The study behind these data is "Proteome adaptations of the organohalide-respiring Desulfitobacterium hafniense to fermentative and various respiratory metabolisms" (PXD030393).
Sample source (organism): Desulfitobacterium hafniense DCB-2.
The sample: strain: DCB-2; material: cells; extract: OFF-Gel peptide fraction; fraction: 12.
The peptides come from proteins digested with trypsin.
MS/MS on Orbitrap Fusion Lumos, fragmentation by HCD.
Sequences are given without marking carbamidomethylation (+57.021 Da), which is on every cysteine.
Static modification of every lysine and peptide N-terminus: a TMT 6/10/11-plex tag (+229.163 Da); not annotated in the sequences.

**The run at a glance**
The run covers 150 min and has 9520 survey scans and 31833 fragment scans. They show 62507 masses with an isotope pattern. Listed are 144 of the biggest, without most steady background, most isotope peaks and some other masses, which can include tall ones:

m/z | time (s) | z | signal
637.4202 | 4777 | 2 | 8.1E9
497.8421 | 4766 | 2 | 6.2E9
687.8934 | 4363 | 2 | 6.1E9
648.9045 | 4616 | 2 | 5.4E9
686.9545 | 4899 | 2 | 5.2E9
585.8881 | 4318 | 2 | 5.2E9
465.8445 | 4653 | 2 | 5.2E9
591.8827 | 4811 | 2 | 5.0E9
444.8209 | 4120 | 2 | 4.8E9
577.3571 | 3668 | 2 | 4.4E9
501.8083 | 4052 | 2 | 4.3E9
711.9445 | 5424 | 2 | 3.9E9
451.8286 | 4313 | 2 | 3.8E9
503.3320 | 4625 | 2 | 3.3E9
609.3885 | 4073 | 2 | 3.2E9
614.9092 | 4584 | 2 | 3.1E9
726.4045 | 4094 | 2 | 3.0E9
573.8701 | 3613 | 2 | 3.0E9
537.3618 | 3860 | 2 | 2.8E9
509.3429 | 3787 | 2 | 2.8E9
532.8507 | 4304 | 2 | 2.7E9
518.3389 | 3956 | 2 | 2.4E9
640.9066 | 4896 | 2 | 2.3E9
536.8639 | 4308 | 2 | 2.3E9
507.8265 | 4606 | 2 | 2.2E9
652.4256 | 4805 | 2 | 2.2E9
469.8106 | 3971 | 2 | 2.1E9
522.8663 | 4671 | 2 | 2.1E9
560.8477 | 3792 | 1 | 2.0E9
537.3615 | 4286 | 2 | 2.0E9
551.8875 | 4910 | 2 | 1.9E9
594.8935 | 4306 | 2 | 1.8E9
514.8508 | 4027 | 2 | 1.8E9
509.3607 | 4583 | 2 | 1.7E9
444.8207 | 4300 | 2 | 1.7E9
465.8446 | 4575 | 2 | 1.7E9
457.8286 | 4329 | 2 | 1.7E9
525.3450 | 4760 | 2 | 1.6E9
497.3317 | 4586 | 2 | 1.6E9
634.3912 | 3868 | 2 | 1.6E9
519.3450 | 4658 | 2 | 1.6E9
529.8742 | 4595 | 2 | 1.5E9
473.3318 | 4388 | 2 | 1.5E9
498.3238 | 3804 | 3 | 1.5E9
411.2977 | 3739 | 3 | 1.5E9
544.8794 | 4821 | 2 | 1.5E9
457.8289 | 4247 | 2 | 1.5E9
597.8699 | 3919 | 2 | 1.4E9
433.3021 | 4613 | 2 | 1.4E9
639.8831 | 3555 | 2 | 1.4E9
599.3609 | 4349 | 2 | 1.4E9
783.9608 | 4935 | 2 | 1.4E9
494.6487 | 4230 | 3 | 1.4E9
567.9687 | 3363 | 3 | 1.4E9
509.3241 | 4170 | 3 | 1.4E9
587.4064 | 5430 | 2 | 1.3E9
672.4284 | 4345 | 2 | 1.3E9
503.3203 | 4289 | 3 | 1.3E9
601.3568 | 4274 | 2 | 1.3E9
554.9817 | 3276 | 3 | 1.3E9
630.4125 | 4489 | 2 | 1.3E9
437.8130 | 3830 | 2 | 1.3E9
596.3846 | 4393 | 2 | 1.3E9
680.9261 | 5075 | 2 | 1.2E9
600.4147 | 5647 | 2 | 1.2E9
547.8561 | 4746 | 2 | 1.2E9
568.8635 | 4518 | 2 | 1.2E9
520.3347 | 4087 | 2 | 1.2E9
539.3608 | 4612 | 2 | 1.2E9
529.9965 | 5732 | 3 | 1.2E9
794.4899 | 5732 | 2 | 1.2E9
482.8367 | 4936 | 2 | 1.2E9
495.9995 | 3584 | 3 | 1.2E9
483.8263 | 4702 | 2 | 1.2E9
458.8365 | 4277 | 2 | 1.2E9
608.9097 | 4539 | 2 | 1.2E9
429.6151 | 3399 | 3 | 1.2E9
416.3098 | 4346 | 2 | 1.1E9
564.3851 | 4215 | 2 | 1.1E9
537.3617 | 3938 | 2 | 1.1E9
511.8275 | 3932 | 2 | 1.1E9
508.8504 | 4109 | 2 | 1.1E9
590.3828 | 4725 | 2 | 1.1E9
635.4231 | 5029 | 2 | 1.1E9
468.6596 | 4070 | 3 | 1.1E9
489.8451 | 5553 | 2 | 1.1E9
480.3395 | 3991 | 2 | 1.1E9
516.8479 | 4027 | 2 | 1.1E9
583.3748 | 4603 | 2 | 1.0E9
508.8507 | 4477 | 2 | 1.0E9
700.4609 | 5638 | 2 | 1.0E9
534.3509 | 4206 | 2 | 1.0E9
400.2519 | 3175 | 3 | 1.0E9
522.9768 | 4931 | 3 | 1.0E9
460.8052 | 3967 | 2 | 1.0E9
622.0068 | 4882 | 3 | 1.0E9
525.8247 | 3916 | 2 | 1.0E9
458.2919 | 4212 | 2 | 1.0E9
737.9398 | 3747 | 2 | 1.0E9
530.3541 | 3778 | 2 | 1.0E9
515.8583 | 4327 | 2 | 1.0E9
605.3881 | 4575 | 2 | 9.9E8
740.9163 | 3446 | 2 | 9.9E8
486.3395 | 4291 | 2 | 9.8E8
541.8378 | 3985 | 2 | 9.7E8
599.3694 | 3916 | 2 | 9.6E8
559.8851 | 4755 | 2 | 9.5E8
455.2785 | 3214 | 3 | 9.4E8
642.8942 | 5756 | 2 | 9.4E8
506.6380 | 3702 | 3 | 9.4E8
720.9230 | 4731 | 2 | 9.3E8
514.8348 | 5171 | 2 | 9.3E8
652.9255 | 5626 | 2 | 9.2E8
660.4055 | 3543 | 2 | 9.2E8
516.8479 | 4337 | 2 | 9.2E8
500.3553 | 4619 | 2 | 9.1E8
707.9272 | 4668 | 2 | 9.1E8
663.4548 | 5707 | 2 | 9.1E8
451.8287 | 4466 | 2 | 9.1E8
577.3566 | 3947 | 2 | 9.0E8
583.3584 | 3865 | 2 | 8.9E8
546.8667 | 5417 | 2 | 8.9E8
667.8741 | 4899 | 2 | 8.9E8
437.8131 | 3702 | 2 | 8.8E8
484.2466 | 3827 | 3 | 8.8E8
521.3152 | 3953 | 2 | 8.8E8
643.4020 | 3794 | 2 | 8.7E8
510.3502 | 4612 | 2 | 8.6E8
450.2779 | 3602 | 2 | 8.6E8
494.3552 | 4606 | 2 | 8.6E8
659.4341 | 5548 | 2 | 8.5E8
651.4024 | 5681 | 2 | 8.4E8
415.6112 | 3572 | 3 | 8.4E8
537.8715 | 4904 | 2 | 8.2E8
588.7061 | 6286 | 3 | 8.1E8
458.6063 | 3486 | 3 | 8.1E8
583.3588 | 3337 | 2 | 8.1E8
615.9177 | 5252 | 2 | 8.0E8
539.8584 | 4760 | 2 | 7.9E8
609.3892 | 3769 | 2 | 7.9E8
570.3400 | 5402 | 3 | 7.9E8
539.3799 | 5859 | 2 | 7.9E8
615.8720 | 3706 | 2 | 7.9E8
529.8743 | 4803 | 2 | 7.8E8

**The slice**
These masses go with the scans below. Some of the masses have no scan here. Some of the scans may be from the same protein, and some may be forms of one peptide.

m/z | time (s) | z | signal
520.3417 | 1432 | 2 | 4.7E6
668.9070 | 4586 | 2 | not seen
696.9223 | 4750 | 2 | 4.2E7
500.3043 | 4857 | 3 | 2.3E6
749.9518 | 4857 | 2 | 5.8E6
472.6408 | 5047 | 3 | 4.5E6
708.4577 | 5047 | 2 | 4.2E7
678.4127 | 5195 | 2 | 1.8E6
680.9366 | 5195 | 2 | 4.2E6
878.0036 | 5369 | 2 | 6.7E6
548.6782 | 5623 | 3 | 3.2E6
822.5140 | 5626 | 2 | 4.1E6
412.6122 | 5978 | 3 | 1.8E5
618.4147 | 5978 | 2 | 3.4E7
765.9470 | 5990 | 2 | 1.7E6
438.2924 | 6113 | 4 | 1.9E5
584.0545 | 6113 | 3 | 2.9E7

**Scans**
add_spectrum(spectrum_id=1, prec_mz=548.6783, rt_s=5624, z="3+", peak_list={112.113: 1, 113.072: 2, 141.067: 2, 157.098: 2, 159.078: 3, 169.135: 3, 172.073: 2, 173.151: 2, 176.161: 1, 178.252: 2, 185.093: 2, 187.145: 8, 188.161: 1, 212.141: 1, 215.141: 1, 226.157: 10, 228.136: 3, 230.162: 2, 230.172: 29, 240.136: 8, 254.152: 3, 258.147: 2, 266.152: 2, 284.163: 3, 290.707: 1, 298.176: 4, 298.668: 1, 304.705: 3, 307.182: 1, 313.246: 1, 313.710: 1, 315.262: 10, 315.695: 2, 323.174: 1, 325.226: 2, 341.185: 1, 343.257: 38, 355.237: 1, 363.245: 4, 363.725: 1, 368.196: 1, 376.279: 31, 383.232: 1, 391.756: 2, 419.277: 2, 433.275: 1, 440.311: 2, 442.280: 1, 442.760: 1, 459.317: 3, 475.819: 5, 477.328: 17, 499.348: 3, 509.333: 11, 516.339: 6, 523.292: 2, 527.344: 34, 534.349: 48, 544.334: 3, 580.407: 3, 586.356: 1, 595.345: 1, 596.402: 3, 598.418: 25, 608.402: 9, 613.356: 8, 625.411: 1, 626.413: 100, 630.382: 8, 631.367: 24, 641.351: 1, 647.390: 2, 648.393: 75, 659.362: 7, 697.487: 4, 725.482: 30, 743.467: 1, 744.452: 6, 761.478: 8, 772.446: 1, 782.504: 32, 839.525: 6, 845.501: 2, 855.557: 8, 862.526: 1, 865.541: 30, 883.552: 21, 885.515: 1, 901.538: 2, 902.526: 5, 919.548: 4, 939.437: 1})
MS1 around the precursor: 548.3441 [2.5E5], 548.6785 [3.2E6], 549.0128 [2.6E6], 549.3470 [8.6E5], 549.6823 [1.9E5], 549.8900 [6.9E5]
Ranking:
1. LPSVVGTINGTK [99%]
Protein: PEP-utilising protein mobile region (Dhaf_4241, B8FUH8)
Peak identities: 626.413 [b4], 648.393 [y4], 534.349 [y3], 343.257 [b1], 527.344 [b3], 782.504 [b6], 376.279 [y1], 725.482 [b5], 865.541 [b7-H2O], 230.172 [cleaved tag], 598.418 [a4], 631.367 [y4-NH3], 883.552 [b7], 477.328 [y2], 509.333 [b3-H2O], 315.262 [a1], 608.402 [b4-H2O], 187.145 [internal TI-CO], 855.557 [a7], 630.382 [y4-H2O], 240.136 [internal VGT-H2O], 761.478 [y5], 744.452 [y5-NH3], 516.339 [y3-H2O], 902.526 [y7-NH3], 697.487 [a5], 919.548 [y7], 159.078 [internal GT], 459.317 [y2-H2O], 499.348 [a3], 228.136 [internal IN], 284.163 [internal PSV], 901.538 [y7-H2O], 258.147 [internal VGT], 172.073 [internal NG], 141.067 [internal GT-H2O], 157.098 [internal VG], 440.311 [b2], 315.695 [y4-H2O^2], 266.152 [internal PSV-H2O], 230.162 [y2-H2O^2], 185.093 [internal PS], 845.501 [y6-NH3], 862.526 [y6], 383.232 [internal PSVV], 215.141 [internal TI], 743.467 [y5-H2O]

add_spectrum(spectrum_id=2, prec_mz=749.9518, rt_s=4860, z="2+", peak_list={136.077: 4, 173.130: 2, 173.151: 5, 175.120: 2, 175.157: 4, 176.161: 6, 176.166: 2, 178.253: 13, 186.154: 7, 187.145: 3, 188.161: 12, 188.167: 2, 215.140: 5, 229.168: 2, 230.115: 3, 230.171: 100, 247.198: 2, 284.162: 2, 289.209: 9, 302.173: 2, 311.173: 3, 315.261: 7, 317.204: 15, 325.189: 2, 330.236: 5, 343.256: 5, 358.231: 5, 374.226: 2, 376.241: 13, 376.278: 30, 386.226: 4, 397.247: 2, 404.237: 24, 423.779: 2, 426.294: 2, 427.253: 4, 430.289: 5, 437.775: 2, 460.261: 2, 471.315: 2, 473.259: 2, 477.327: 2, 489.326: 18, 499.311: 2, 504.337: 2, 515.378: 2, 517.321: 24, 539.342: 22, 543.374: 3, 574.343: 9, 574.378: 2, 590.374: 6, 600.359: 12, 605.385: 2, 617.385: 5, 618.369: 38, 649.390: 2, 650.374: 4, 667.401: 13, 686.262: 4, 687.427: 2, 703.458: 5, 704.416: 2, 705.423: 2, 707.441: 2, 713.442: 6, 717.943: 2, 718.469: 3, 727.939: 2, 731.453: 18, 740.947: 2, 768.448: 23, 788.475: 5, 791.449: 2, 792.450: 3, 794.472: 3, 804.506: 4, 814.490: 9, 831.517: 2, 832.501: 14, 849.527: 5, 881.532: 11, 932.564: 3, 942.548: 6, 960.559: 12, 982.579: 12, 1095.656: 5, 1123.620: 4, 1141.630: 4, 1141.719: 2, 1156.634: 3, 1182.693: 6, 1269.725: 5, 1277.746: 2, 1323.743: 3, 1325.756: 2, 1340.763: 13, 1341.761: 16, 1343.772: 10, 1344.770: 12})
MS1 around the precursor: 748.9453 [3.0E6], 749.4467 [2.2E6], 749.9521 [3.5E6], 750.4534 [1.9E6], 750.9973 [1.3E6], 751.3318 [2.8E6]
Ranking:
1. SSLTLTQYK [99%]
Protein: 3'-phosphate/5'-hydroxy nucleic acid ligase (Dhaf_2546, B8FV64)
Peak identities: 230.171 [cleaved tag], 618.369 [b4], 376.278 [y1], 404.237 [b2], 517.321 [b3], 768.448 [y4], 539.342 [y2], 489.326 [a3], 731.453 [b5], 317.204 [b1], 832.501 [b6], 376.241 [a2], 667.401 [y3], 600.359 [b4-H2O], 960.559 [b7], 982.579 [y6], 881.532 [y5], 289.209 [a1], 814.490 [b6-H2O], 1182.693 [y8], 942.548 [b7-H2O], 713.442 [b5-H2O], 590.374 [a4], 1095.656 [y7], 703.458 [a5], 215.140 [internal LT], 650.374 [y3-NH3], 804.506 [a6], 136.077 [imm(Y)], 386.226 [b2-H2O], 1123.620 [b8], 187.145 [internal LT-CO], 932.564 [a7], 230.115 [internal TQ], 302.173 [internal SLT], 740.947 [parent-H2O^2], 649.390 [y3-H2O], 284.162 [internal SLT-H2O], 499.311 [b3-H2O]
Likely also present: ISLYSSPGSK, charge 2, m/z 748.94; its peaks: 430.289 [b2], 543.374 [b3], 617.385 [y4], 704.416 [y5], 791.449 [y6]

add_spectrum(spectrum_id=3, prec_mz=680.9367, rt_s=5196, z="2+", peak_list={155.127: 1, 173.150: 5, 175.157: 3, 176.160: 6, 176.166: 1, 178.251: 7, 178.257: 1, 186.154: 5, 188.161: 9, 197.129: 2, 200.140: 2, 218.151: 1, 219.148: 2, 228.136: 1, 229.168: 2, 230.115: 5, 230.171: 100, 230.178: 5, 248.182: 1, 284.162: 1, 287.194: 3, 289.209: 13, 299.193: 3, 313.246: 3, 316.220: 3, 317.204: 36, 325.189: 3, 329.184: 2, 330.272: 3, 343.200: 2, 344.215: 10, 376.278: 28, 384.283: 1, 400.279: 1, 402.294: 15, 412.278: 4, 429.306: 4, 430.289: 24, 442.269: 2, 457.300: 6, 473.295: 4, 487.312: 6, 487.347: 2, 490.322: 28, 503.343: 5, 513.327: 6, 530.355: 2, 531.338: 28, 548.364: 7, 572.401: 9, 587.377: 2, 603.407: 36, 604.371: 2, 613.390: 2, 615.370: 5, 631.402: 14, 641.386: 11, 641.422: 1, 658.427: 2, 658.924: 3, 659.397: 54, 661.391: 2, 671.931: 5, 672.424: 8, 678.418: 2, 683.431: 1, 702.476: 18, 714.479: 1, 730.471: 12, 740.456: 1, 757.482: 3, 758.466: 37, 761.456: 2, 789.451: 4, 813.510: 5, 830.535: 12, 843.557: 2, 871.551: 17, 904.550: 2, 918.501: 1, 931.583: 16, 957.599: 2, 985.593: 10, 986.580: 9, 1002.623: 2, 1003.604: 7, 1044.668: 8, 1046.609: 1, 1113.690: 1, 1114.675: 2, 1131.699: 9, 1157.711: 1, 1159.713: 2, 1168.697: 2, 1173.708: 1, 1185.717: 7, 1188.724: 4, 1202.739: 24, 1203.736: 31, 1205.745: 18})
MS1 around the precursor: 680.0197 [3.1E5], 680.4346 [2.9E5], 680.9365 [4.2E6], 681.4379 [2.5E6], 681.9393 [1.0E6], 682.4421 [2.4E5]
Ranking:
1. SLTQVLNK [99%]
Protein: Molybdopterin oxidoreductase (Dhaf_4573, B8FWS6)
Peak identities: 230.171 [cleaved tag], 659.397 [b4], 758.466 [b5], 603.407 [y3], 317.204 [b1], 490.322 [y2], 376.278 [y1], 531.338 [b3], 430.289 [b2], 702.476 [y4], 871.551 [b6], 931.583 [y6], 402.294 [a2], 631.402 [a4], 289.209 [a1], 830.535 [y5], 730.471 [a5], 641.386 [b4-H2O], 985.593 [b7], 672.424 [parent-NH3^2], 1044.668 [y7], 513.327 [b3-H2O], 230.115 [internal TQ], 813.510 [y5-NH3], 503.343 [a3], 671.931 [parent-H2O^2], 473.295 [y2-NH3], 412.278 [b2-H2O], 325.189 [internal LTQ-H2O], 200.140 [internal QV-CO], 843.557 [a6], 442.269 [internal LTQV], 329.184 [internal TQV], 957.599 [a7], 343.200 [internal LTQ], 228.136 [internal QV], 740.456 [b5-H2O]

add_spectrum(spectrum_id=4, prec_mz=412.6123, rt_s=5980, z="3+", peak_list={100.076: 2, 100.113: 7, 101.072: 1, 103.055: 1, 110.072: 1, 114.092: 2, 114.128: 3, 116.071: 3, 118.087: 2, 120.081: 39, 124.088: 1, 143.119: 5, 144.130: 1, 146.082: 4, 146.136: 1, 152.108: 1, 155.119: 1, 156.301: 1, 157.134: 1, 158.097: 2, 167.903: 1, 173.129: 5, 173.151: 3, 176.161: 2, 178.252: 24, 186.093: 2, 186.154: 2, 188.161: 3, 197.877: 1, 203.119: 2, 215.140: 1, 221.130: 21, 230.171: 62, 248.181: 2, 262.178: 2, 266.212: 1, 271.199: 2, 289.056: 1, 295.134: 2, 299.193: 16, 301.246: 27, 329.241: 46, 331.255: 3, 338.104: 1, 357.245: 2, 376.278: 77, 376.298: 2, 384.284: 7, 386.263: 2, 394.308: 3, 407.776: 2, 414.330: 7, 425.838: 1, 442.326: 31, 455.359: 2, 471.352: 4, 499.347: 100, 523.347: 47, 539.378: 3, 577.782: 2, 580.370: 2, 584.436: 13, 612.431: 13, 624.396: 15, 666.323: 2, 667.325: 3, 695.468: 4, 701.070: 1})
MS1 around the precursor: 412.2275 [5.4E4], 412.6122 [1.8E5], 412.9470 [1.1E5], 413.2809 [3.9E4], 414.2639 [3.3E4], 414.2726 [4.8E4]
Ranking:
1. VIGITFK [98%]
Protein: Glutamine--fructose-6-phosphate aminotransferase [isomerizing] (glmS, B8FX13)
Peak identities: 499.347 [b3], 376.278 [y1], 230.171 [cleaved tag], 523.347 [y2], 329.241 [b1], 120.081 [imm(F)], 442.326 [b2], 301.246 [a1], 624.396 [y3], 612.431 [b4], 584.436 [a4], 414.330 [a2], 471.352 [a3], 695.468 [b5-H2O], 262.178 [y2^2], 215.140 [internal IT]

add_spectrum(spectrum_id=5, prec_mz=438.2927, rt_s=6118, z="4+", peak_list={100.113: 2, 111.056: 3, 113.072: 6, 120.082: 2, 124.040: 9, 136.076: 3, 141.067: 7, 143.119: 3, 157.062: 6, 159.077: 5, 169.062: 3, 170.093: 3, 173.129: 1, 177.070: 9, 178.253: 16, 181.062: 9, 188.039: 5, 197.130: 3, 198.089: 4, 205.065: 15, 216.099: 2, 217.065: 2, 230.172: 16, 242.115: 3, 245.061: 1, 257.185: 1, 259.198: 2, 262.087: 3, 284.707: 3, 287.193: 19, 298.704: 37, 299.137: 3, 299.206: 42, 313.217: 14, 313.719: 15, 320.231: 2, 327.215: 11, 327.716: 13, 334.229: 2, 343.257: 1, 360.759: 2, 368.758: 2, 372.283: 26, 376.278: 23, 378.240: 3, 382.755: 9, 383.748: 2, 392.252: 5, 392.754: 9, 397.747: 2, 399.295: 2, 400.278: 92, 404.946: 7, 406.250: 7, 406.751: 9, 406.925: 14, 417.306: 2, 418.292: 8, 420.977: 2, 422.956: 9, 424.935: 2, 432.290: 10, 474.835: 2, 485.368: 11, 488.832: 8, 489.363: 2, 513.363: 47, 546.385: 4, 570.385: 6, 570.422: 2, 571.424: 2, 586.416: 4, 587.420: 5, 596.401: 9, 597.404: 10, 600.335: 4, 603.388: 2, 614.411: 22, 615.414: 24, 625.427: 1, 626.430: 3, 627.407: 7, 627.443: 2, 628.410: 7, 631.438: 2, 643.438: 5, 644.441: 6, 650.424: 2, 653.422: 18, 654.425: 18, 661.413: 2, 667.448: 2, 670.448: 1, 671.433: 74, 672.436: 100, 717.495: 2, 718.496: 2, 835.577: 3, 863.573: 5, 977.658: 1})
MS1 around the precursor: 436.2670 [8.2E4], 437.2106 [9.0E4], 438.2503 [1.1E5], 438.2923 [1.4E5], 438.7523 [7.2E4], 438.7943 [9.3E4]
Ranking:
1. RPAIPVLLDGLK [90%]
Protein: Glutamine--fructose-6-phosphate aminotransferase [isomerizing] (glmS, B8FX13)
Peak identities: 376.278 [y1], 230.172 [cleaved tag], 432.290 [b6^2], 382.755 [b5^2], 488.832 [b7^2], 863.573 [b6], 546.385 [y3], 835.577 [a6], 661.413 [y4], 650.424 [b4-NH3], 667.448 [b4], 489.363 [y2], 334.229 [b4^2]

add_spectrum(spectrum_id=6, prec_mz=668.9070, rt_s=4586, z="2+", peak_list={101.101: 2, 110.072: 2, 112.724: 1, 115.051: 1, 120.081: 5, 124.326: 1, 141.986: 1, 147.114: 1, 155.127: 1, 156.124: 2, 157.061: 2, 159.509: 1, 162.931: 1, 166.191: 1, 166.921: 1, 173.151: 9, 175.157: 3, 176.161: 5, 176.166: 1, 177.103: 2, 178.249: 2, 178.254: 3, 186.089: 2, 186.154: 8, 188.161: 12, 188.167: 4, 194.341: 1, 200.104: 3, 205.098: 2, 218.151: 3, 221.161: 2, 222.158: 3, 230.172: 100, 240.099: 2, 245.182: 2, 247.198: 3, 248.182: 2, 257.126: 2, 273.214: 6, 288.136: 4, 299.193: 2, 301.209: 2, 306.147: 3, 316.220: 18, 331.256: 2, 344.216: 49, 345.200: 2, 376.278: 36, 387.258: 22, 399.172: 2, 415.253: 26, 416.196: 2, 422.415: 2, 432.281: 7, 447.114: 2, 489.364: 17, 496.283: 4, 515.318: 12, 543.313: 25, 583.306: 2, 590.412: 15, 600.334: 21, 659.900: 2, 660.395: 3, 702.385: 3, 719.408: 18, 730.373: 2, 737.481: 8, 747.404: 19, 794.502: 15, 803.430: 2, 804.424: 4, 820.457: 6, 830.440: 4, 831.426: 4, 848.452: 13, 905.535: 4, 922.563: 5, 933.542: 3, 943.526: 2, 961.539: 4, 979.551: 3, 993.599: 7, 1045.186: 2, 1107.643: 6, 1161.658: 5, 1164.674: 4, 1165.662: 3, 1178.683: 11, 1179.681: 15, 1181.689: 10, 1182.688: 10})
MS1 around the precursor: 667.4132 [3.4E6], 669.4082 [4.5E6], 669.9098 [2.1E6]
Ranking:
1. NAQGFTLK [99%]
Protein: Uncharacterized protein (Dhaf_2024, B8FRE6)
Peak identities: 230.172 [cleaved tag], 344.216 [b1], 376.278 [y1], 415.253 [b2], 543.313 [b3], 387.258 [a2], 600.334 [b4], 747.404 [b5], 316.220 [a1], 719.408 [a5], 489.364 [y2], 794.502 [y5], 590.412 [y3], 848.452 [b6], 515.318 [a3], 737.481 [y4], 993.599 [y7], 820.457 [a6], 922.563 [y6], 120.081 [imm(F)], 830.440 [b6-H2O], 905.535 [y6-NH3], 288.136 [internal GFT-H2O], 831.426 [b6-NH3], 961.539 [b7], 306.147 [internal GFT], 200.104 [internal AQ], 660.395 [parent-NH3^2], 933.542 [a7], 186.089 [internal QG], 659.900 [parent-H2O^2], 943.526 [b7-H2O], 583.306 [b4-NH3], 177.103 [internal GF-CO], 730.373 [b5-NH3], 257.126 [internal AQG], 205.098 [internal GF]

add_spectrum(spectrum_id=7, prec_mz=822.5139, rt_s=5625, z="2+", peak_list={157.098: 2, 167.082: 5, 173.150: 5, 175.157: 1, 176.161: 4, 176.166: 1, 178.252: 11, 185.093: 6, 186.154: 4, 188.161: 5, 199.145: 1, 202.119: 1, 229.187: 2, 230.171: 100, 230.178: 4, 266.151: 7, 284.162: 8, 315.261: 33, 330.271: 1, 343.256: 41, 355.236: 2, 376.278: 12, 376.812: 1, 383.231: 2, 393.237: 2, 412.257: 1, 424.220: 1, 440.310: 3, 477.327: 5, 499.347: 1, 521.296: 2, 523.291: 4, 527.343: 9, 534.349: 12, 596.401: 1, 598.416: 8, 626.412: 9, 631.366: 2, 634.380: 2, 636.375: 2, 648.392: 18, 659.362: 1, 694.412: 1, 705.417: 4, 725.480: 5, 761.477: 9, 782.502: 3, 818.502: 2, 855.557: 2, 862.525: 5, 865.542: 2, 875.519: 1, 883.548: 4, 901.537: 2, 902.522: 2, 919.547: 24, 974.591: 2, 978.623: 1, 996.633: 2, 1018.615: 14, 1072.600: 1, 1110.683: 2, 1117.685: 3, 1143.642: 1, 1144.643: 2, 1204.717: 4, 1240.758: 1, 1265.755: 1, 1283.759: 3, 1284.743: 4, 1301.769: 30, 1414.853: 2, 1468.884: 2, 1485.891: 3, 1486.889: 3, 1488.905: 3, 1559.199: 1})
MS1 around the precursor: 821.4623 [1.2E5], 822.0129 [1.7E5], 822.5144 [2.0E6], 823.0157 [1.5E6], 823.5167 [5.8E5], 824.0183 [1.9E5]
The same neutral mass as scan 1, in a different charge state and at about the same time. Recurring here: scan 1's b7, y1, y2, y3, y4, y5, y6 and y7.
Ranking:
1. LPSVVGTINGTK [99%]
Protein: PEP-utilising protein mobile region (Dhaf_4241, B8FUH8)
Peak identities: 230.171 [cleaved tag], 343.256 [b1], 315.261 [a1], 1301.769 [y11], 919.547 [y7], 648.392 [y4], 1018.615 [y8], 534.349 [y3], 376.278 [y1], 626.412 [b4], 761.477 [y5], 527.343 [b3], 284.162 [internal PSV], 598.416 [a4], 266.151 [internal PSV-H2O], 185.093 [internal PS], 725.480 [b5], 862.525 [y6], 477.327 [y2], 167.082 [internal PS-H2O], 1284.743 [y11-NH3], 1204.717 [y10], 883.548 [b7], 1117.685 [y9], 782.502 [b6], 1283.759 [y11-H2O], 440.310 [b2], 631.366 [y4-NH3], 996.633 [b8], 383.231 [internal PSVV], 902.522 [y7-NH3], 157.098 [internal VG], 855.557 [a7], 865.542 [b7-H2O], 1110.683 [b9], 901.537 [y7-H2O], 499.347 [a3], 978.623 [b8-H2O], 199.145 [internal VV]

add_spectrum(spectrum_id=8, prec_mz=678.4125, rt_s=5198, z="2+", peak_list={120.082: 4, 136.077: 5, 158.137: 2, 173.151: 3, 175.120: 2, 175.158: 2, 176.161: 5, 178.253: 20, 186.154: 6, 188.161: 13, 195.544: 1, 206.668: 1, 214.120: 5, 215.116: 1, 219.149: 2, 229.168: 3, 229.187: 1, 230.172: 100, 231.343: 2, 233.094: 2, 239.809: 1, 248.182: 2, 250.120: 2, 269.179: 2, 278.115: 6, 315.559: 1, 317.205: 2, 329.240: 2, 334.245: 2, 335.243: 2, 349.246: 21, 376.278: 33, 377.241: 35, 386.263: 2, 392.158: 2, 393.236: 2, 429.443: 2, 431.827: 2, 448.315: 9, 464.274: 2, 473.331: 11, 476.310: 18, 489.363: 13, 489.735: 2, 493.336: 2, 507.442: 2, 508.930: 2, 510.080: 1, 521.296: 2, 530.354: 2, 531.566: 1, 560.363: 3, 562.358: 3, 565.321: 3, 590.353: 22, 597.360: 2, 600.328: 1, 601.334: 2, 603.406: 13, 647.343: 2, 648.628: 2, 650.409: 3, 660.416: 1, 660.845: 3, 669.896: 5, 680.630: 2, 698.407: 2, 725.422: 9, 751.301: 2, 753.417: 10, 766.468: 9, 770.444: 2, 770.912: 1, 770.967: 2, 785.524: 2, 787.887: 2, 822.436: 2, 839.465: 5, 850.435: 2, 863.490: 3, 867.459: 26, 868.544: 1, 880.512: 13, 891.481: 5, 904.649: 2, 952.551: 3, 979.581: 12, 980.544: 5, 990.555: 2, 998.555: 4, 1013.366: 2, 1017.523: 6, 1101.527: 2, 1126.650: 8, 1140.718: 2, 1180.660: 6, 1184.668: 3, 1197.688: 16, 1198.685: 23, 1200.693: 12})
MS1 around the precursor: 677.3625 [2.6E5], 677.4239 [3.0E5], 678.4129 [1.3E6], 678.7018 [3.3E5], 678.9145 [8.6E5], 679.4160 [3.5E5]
Ranking:
1. FVNYNIK [99%]
Protein: Transcriptional regulator, PadR-like family (Dhaf_3110, B8G072)
Peak identities: 230.172 [cleaved tag], 377.241 [b1], 376.278 [y1], 867.459 [b5], 590.353 [b3], 349.246 [a1], 476.310 [b2], 489.363 [y2], 880.512 [y5], 603.406 [y3], 979.581 [y6], 753.417 [b4], 448.315 [a2], 725.422 [a4], 766.468 [y4], 278.115 [internal NY], 980.544 [b6], 669.896 [parent-NH3^2], 839.465 [a5], 214.120 [internal VN], 136.077 [imm(Y)], 120.082 [imm(F)], 952.551 [a6], 863.490 [y5-NH3], 562.358 [a3], 392.158 [internal NYN], 250.120 [internal NY-CO], 850.435 [b5-NH3]

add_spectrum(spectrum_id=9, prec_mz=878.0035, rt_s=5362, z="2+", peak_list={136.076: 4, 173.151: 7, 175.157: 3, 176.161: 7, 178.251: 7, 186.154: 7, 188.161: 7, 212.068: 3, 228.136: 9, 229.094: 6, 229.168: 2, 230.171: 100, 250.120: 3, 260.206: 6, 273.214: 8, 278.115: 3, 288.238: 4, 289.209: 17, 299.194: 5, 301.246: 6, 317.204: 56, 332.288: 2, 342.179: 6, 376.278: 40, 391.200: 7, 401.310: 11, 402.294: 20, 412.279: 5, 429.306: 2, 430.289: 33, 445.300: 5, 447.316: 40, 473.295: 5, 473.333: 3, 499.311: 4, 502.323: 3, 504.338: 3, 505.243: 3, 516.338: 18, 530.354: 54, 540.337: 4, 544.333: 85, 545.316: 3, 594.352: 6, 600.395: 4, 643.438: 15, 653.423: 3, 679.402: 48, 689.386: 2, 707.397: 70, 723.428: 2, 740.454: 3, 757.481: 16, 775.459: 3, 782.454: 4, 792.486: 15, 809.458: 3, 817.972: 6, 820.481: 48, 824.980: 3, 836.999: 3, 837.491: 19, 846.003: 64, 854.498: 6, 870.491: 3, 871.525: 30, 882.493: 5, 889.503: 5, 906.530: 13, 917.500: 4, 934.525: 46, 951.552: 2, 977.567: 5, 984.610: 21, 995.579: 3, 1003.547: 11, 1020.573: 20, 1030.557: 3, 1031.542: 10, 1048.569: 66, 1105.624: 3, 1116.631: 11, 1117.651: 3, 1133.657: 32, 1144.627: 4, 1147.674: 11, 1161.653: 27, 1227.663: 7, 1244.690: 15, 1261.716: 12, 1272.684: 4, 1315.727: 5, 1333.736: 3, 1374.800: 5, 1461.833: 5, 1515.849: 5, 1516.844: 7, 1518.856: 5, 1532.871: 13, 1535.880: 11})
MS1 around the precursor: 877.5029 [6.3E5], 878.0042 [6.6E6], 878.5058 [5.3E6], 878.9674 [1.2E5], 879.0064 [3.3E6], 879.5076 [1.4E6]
Ranking:
1. SLNYLNNIM(ox)AK [99%]
Protein: Branched-chain-amino-acid aminotransferase (ilvE, B8FU94)
Peak identities: 230.171 [cleaved tag], 544.333 [b3], 707.397 [b4], 1048.569 [b7], 846.003 [parent-CH4SO^2], 317.204 [b1], 530.354 [y3-CH4SO], 820.481 [b5], 679.402 [a4], 934.525 [b6], 376.278 [y1], 447.316 [y2], 430.289 [b2], 1133.657 [a8], 871.525 [y6-CH4SO], 1161.653 [b8], 984.610 [y7-CH4SO], 1020.573 [a7], 402.294 [a2], 516.338 [a3], 289.209 [a1], 757.481 [y5-CH4SO], 643.438 [y4-CH4SO], 792.486 [a5], 1244.690 [b9-CH4SO], 906.530 [a6], 1261.716 [y9-CH4SO], 1147.674 [y8-CH4SO], 1031.542 [b7-NH3], 228.136 [internal LN], 391.200 [internal LNY], 342.179 [internal LNN], 594.352 [y3], 229.094 [internal NN], 412.279 [b2-H2O], 1374.800 [y10-CH4SO], 1315.727 [b10-CH4SO], 917.500 [b6-NH3], 136.076 [imm(Y)], 1144.627 [b8-NH3], 1030.557 [b7-H2O], 250.120 [internal NY-CO], 505.243 [internal NYLN], 278.115 [internal NY], 689.386 [b4-H2O], 429.306 [y2-H2O]

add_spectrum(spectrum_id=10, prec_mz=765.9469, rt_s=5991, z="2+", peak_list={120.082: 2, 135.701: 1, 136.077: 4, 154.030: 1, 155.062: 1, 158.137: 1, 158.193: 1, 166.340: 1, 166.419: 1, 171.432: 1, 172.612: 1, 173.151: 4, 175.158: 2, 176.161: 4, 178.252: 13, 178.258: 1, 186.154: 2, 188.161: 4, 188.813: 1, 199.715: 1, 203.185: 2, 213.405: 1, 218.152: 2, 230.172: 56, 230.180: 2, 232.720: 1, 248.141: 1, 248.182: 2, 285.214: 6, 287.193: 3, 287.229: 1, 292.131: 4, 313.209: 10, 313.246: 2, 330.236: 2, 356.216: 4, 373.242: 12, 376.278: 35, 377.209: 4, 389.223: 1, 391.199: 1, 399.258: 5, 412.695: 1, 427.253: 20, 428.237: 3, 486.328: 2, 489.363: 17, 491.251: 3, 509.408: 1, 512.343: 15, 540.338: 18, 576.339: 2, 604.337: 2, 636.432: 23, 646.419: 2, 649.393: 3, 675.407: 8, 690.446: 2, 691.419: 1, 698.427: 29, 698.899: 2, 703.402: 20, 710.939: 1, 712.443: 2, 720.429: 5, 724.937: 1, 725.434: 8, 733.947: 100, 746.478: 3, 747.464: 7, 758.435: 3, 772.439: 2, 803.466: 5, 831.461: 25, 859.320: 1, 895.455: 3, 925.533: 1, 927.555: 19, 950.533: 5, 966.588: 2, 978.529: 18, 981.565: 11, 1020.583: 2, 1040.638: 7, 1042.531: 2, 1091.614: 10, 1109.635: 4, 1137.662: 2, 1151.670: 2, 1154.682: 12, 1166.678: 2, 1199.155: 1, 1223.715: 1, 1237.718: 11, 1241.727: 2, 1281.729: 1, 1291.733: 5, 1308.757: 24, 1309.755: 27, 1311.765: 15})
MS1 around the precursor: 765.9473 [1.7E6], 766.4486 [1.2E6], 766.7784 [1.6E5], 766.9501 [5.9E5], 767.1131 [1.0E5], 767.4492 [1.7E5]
Ranking:
1. M(ox)NLYQFLK [99%]
Protein: 1-acyl-sn-glycerol-3-phosphate acyltransferase (Dhaf_3386, B8G2Q4)
Peak identities: 733.947 [parent-CH4SO^2], 230.172 [cleaved tag], 376.278 [y1], 831.461 [b5-CH4SO], 636.432 [y3], 703.402 [b4-CH4SO], 427.253 [b2-CH4SO], 927.555 [y5], 978.529 [b6-CH4SO], 540.338 [b3-CH4SO], 489.363 [y2], 1154.682 [y7], 1091.614 [b7-CH4SO], 1040.638 [y6], 747.464 [y4-NH3], 136.077 [imm(Y)], 377.209 [b1], 491.251 [b2], 895.455 [b5], 746.478 [y4-H2O], 120.082 [imm(F)], 576.339 [a3], 604.337 [b3], 1137.662 [y7-NH3], 1042.531 [b6]

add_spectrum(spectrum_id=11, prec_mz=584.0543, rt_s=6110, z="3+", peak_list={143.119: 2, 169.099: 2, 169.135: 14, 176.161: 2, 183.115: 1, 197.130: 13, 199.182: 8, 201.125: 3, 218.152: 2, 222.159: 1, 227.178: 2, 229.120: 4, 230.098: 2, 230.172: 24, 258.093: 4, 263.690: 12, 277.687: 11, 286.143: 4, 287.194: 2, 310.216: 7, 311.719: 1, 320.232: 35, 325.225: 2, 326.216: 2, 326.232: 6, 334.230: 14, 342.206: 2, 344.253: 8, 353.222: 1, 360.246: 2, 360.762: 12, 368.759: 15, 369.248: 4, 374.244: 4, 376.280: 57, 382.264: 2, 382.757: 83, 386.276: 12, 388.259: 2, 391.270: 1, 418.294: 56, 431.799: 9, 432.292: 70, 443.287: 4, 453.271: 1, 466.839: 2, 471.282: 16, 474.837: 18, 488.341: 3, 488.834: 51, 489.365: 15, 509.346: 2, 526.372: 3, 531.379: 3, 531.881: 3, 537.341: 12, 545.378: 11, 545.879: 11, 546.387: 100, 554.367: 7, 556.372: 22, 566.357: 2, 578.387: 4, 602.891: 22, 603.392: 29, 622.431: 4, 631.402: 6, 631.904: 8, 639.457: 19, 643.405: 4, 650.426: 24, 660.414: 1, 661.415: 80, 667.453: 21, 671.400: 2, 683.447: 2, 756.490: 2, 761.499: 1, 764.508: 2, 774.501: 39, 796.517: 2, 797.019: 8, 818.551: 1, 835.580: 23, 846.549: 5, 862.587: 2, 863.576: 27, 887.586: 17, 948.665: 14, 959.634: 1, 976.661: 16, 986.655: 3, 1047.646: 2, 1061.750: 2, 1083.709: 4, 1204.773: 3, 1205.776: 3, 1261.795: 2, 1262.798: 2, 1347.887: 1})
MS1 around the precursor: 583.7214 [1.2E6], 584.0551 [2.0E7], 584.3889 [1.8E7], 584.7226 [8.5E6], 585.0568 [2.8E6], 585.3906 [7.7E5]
Same neutral mass as scan 5, in a different charge state and at about the same time. The peaks in common include scan 5's b5^2, b6, b6^2, b7^2, y1, y2, y3 and y4.
Ranking:
1. RPAIPVLLDGLK [99%]
Protein: Glutamine--fructose-6-phosphate aminotransferase [isomerizing] (glmS, B8FX13)
Peak identities: 546.387 [y3], 382.757 [b5^2], 661.415 [y4], 432.292 [b6^2], 376.280 [y1], 488.834 [b7^2], 774.501 [y5], 603.392 [b9^2+i], 863.576 [b6], 230.172 [cleaved tag], 650.426 [b4-NH3], 835.580 [a6], 602.891 [b9^2], 667.453 [b4], 639.457 [a4], 887.586 [y6], 976.661 [b7], 489.365 [y2], 334.230 [b4^2], 948.665 [a7], 169.135 [internal PV-CO], 197.130 [internal PV], 537.341 [b3-NH3], 386.276 [b1], 545.879 [b8^2+i], 545.378 [b8^2], 277.687 [b3^2], 631.904 [b10^2+i], 199.182 [internal LL-CO], 310.216 [internal IPV], 554.367 [b3], 631.402 [b10^2], 846.549 [b6-NH3], 374.244 [b5-NH3^2], 286.143 [internal LDG], 643.405 [y4-H2O], 229.120 [internal LD], 1083.709 [y8], 986.655 [y7], 1205.776 [b9+i], 526.372 [a3], 1204.773 [b9], 201.125 [internal LD-CO], 227.178 [internal LL], 1262.798 [b10+i], 756.490 [y5-H2O], 325.225 [b4-H2O^2], 1261.795 [b10], 169.099 [internal PA], 342.206 [internal LLD], 764.508 [b5], 959.634 [b7-NH3]

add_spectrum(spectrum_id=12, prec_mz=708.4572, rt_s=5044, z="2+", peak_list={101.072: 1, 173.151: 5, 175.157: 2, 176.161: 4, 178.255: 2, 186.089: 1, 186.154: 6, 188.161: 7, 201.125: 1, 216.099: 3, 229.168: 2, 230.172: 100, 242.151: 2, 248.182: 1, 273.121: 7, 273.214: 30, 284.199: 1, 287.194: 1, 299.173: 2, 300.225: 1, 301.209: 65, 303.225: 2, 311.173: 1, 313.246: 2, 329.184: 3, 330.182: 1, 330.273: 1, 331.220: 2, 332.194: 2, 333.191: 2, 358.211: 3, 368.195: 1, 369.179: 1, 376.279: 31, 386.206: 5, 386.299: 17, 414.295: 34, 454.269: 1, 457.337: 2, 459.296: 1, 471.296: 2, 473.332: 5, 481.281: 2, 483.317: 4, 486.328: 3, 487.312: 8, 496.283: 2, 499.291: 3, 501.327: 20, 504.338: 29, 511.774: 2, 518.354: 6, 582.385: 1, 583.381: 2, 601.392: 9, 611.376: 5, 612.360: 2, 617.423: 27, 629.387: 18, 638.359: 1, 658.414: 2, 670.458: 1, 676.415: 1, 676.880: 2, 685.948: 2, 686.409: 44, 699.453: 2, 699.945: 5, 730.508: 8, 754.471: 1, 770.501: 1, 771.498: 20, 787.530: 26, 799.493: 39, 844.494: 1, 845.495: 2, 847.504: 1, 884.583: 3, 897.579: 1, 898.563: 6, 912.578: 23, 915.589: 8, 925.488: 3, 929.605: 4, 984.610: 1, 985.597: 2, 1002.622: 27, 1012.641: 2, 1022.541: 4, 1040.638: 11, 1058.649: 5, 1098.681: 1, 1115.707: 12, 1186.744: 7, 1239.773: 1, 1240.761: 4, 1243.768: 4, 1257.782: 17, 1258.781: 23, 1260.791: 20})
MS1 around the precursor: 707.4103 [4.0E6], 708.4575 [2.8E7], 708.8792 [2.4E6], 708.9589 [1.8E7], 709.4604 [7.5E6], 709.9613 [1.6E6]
Ranking:
1. AISQGLLQK [90%]
Peak identities: 230.172 [cleaved tag], 301.209 [b1], 686.409 [b5], 799.493 [b6], 414.295 [b2], 376.279 [y1], 273.214 [a1], 504.338 [y2], 1002.622 [y7], 617.423 [y3], 787.530 [y5], 912.578 [b7], 501.327 [b3], 771.498 [a6], 629.387 [b4], 386.299 [a2], 1115.707 [y8], 1040.638 [b8], 601.392 [a4], 730.508 [y4], 915.589 [y6], 487.312 [y2-NH3], 273.121 [internal SQG], 898.563 [y6-NH3], 386.206 [internal ISQG], 699.945 [parent-NH3^2], 473.332 [a3], 611.376 [b4-H2O], 483.317 [b3-H2O], 884.583 [a7], 216.099 [internal SQ], 329.184 [internal ISQ], 486.328 [y2-H2O], 299.173 [internal QGL], 985.597 [y7-NH3], 658.414 [a5], 699.453 [parent-H2O^2], 612.360 [b4-NH3], 1012.641 [a8], 242.151 [internal LQ], 984.610 [y7-H2O], 284.199 [internal GLL], 770.501 [y5-NH3], 201.125 [internal IS], 101.072 [imm(Q)], 1098.681 [y8-NH3], 311.173 [internal ISQ-H2O], 186.089 [internal QG]

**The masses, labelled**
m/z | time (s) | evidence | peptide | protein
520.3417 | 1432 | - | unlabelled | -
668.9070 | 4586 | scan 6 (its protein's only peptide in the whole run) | NAQGFTLK | Uncharacterized protein (B8FRE6) (rests on one peptide)
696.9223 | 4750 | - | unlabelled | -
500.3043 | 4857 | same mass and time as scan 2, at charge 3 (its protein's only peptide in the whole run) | SSLTLTQYK | 3'-phosphate/5'-hydroxy nucleic acid ligase (B8FV64) (rests on one peptide)
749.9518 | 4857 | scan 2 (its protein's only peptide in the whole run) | SSLTLTQYK | 3'-phosphate/5'-hydroxy nucleic acid ligase (B8FV64) (rests on one peptide)
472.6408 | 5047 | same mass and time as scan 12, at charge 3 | AISQGLLQK | -
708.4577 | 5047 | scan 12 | AISQGLLQK | -
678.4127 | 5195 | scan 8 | FVNYNIK | Transcriptional regulator, PadR-like family (B8G072)
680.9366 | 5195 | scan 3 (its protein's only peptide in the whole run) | SLTQVLNK | Molybdopterin oxidoreductase (B8FWS6) (rests on one peptide)
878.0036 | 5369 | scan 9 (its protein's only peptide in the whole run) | SLNYLNNIM(ox)AK | ilvE (rests on one peptide)
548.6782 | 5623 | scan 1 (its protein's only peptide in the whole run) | LPSVVGTINGTK | PEP-utilising protein mobile region (B8FUH8) (rests on one peptide)
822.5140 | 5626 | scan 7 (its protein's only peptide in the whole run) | LPSVVGTINGTK | PEP-utilising protein mobile region (B8FUH8) (rests on one peptide)
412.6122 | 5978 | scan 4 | VIGITFK | glmS
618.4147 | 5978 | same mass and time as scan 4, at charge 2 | VIGITFK | glmS
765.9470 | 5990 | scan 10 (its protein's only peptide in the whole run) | M(ox)NLYQFLK | 1-acyl-sn-glycerol-3-phosphate acyltransferase (B8G2Q4) (rests on one peptide)
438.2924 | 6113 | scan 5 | RPAIPVLLDGLK | glmS
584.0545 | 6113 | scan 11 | RPAIPVLLDGLK | glmS

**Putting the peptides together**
- Scans 4, 5 and 11: 2 peptides of Glutamine--fructose-6-phosphate aminotransferase [isomerizing] (glmS, B8FX13). These scans cover residues 11-22 and 542-548 of its 607 residues.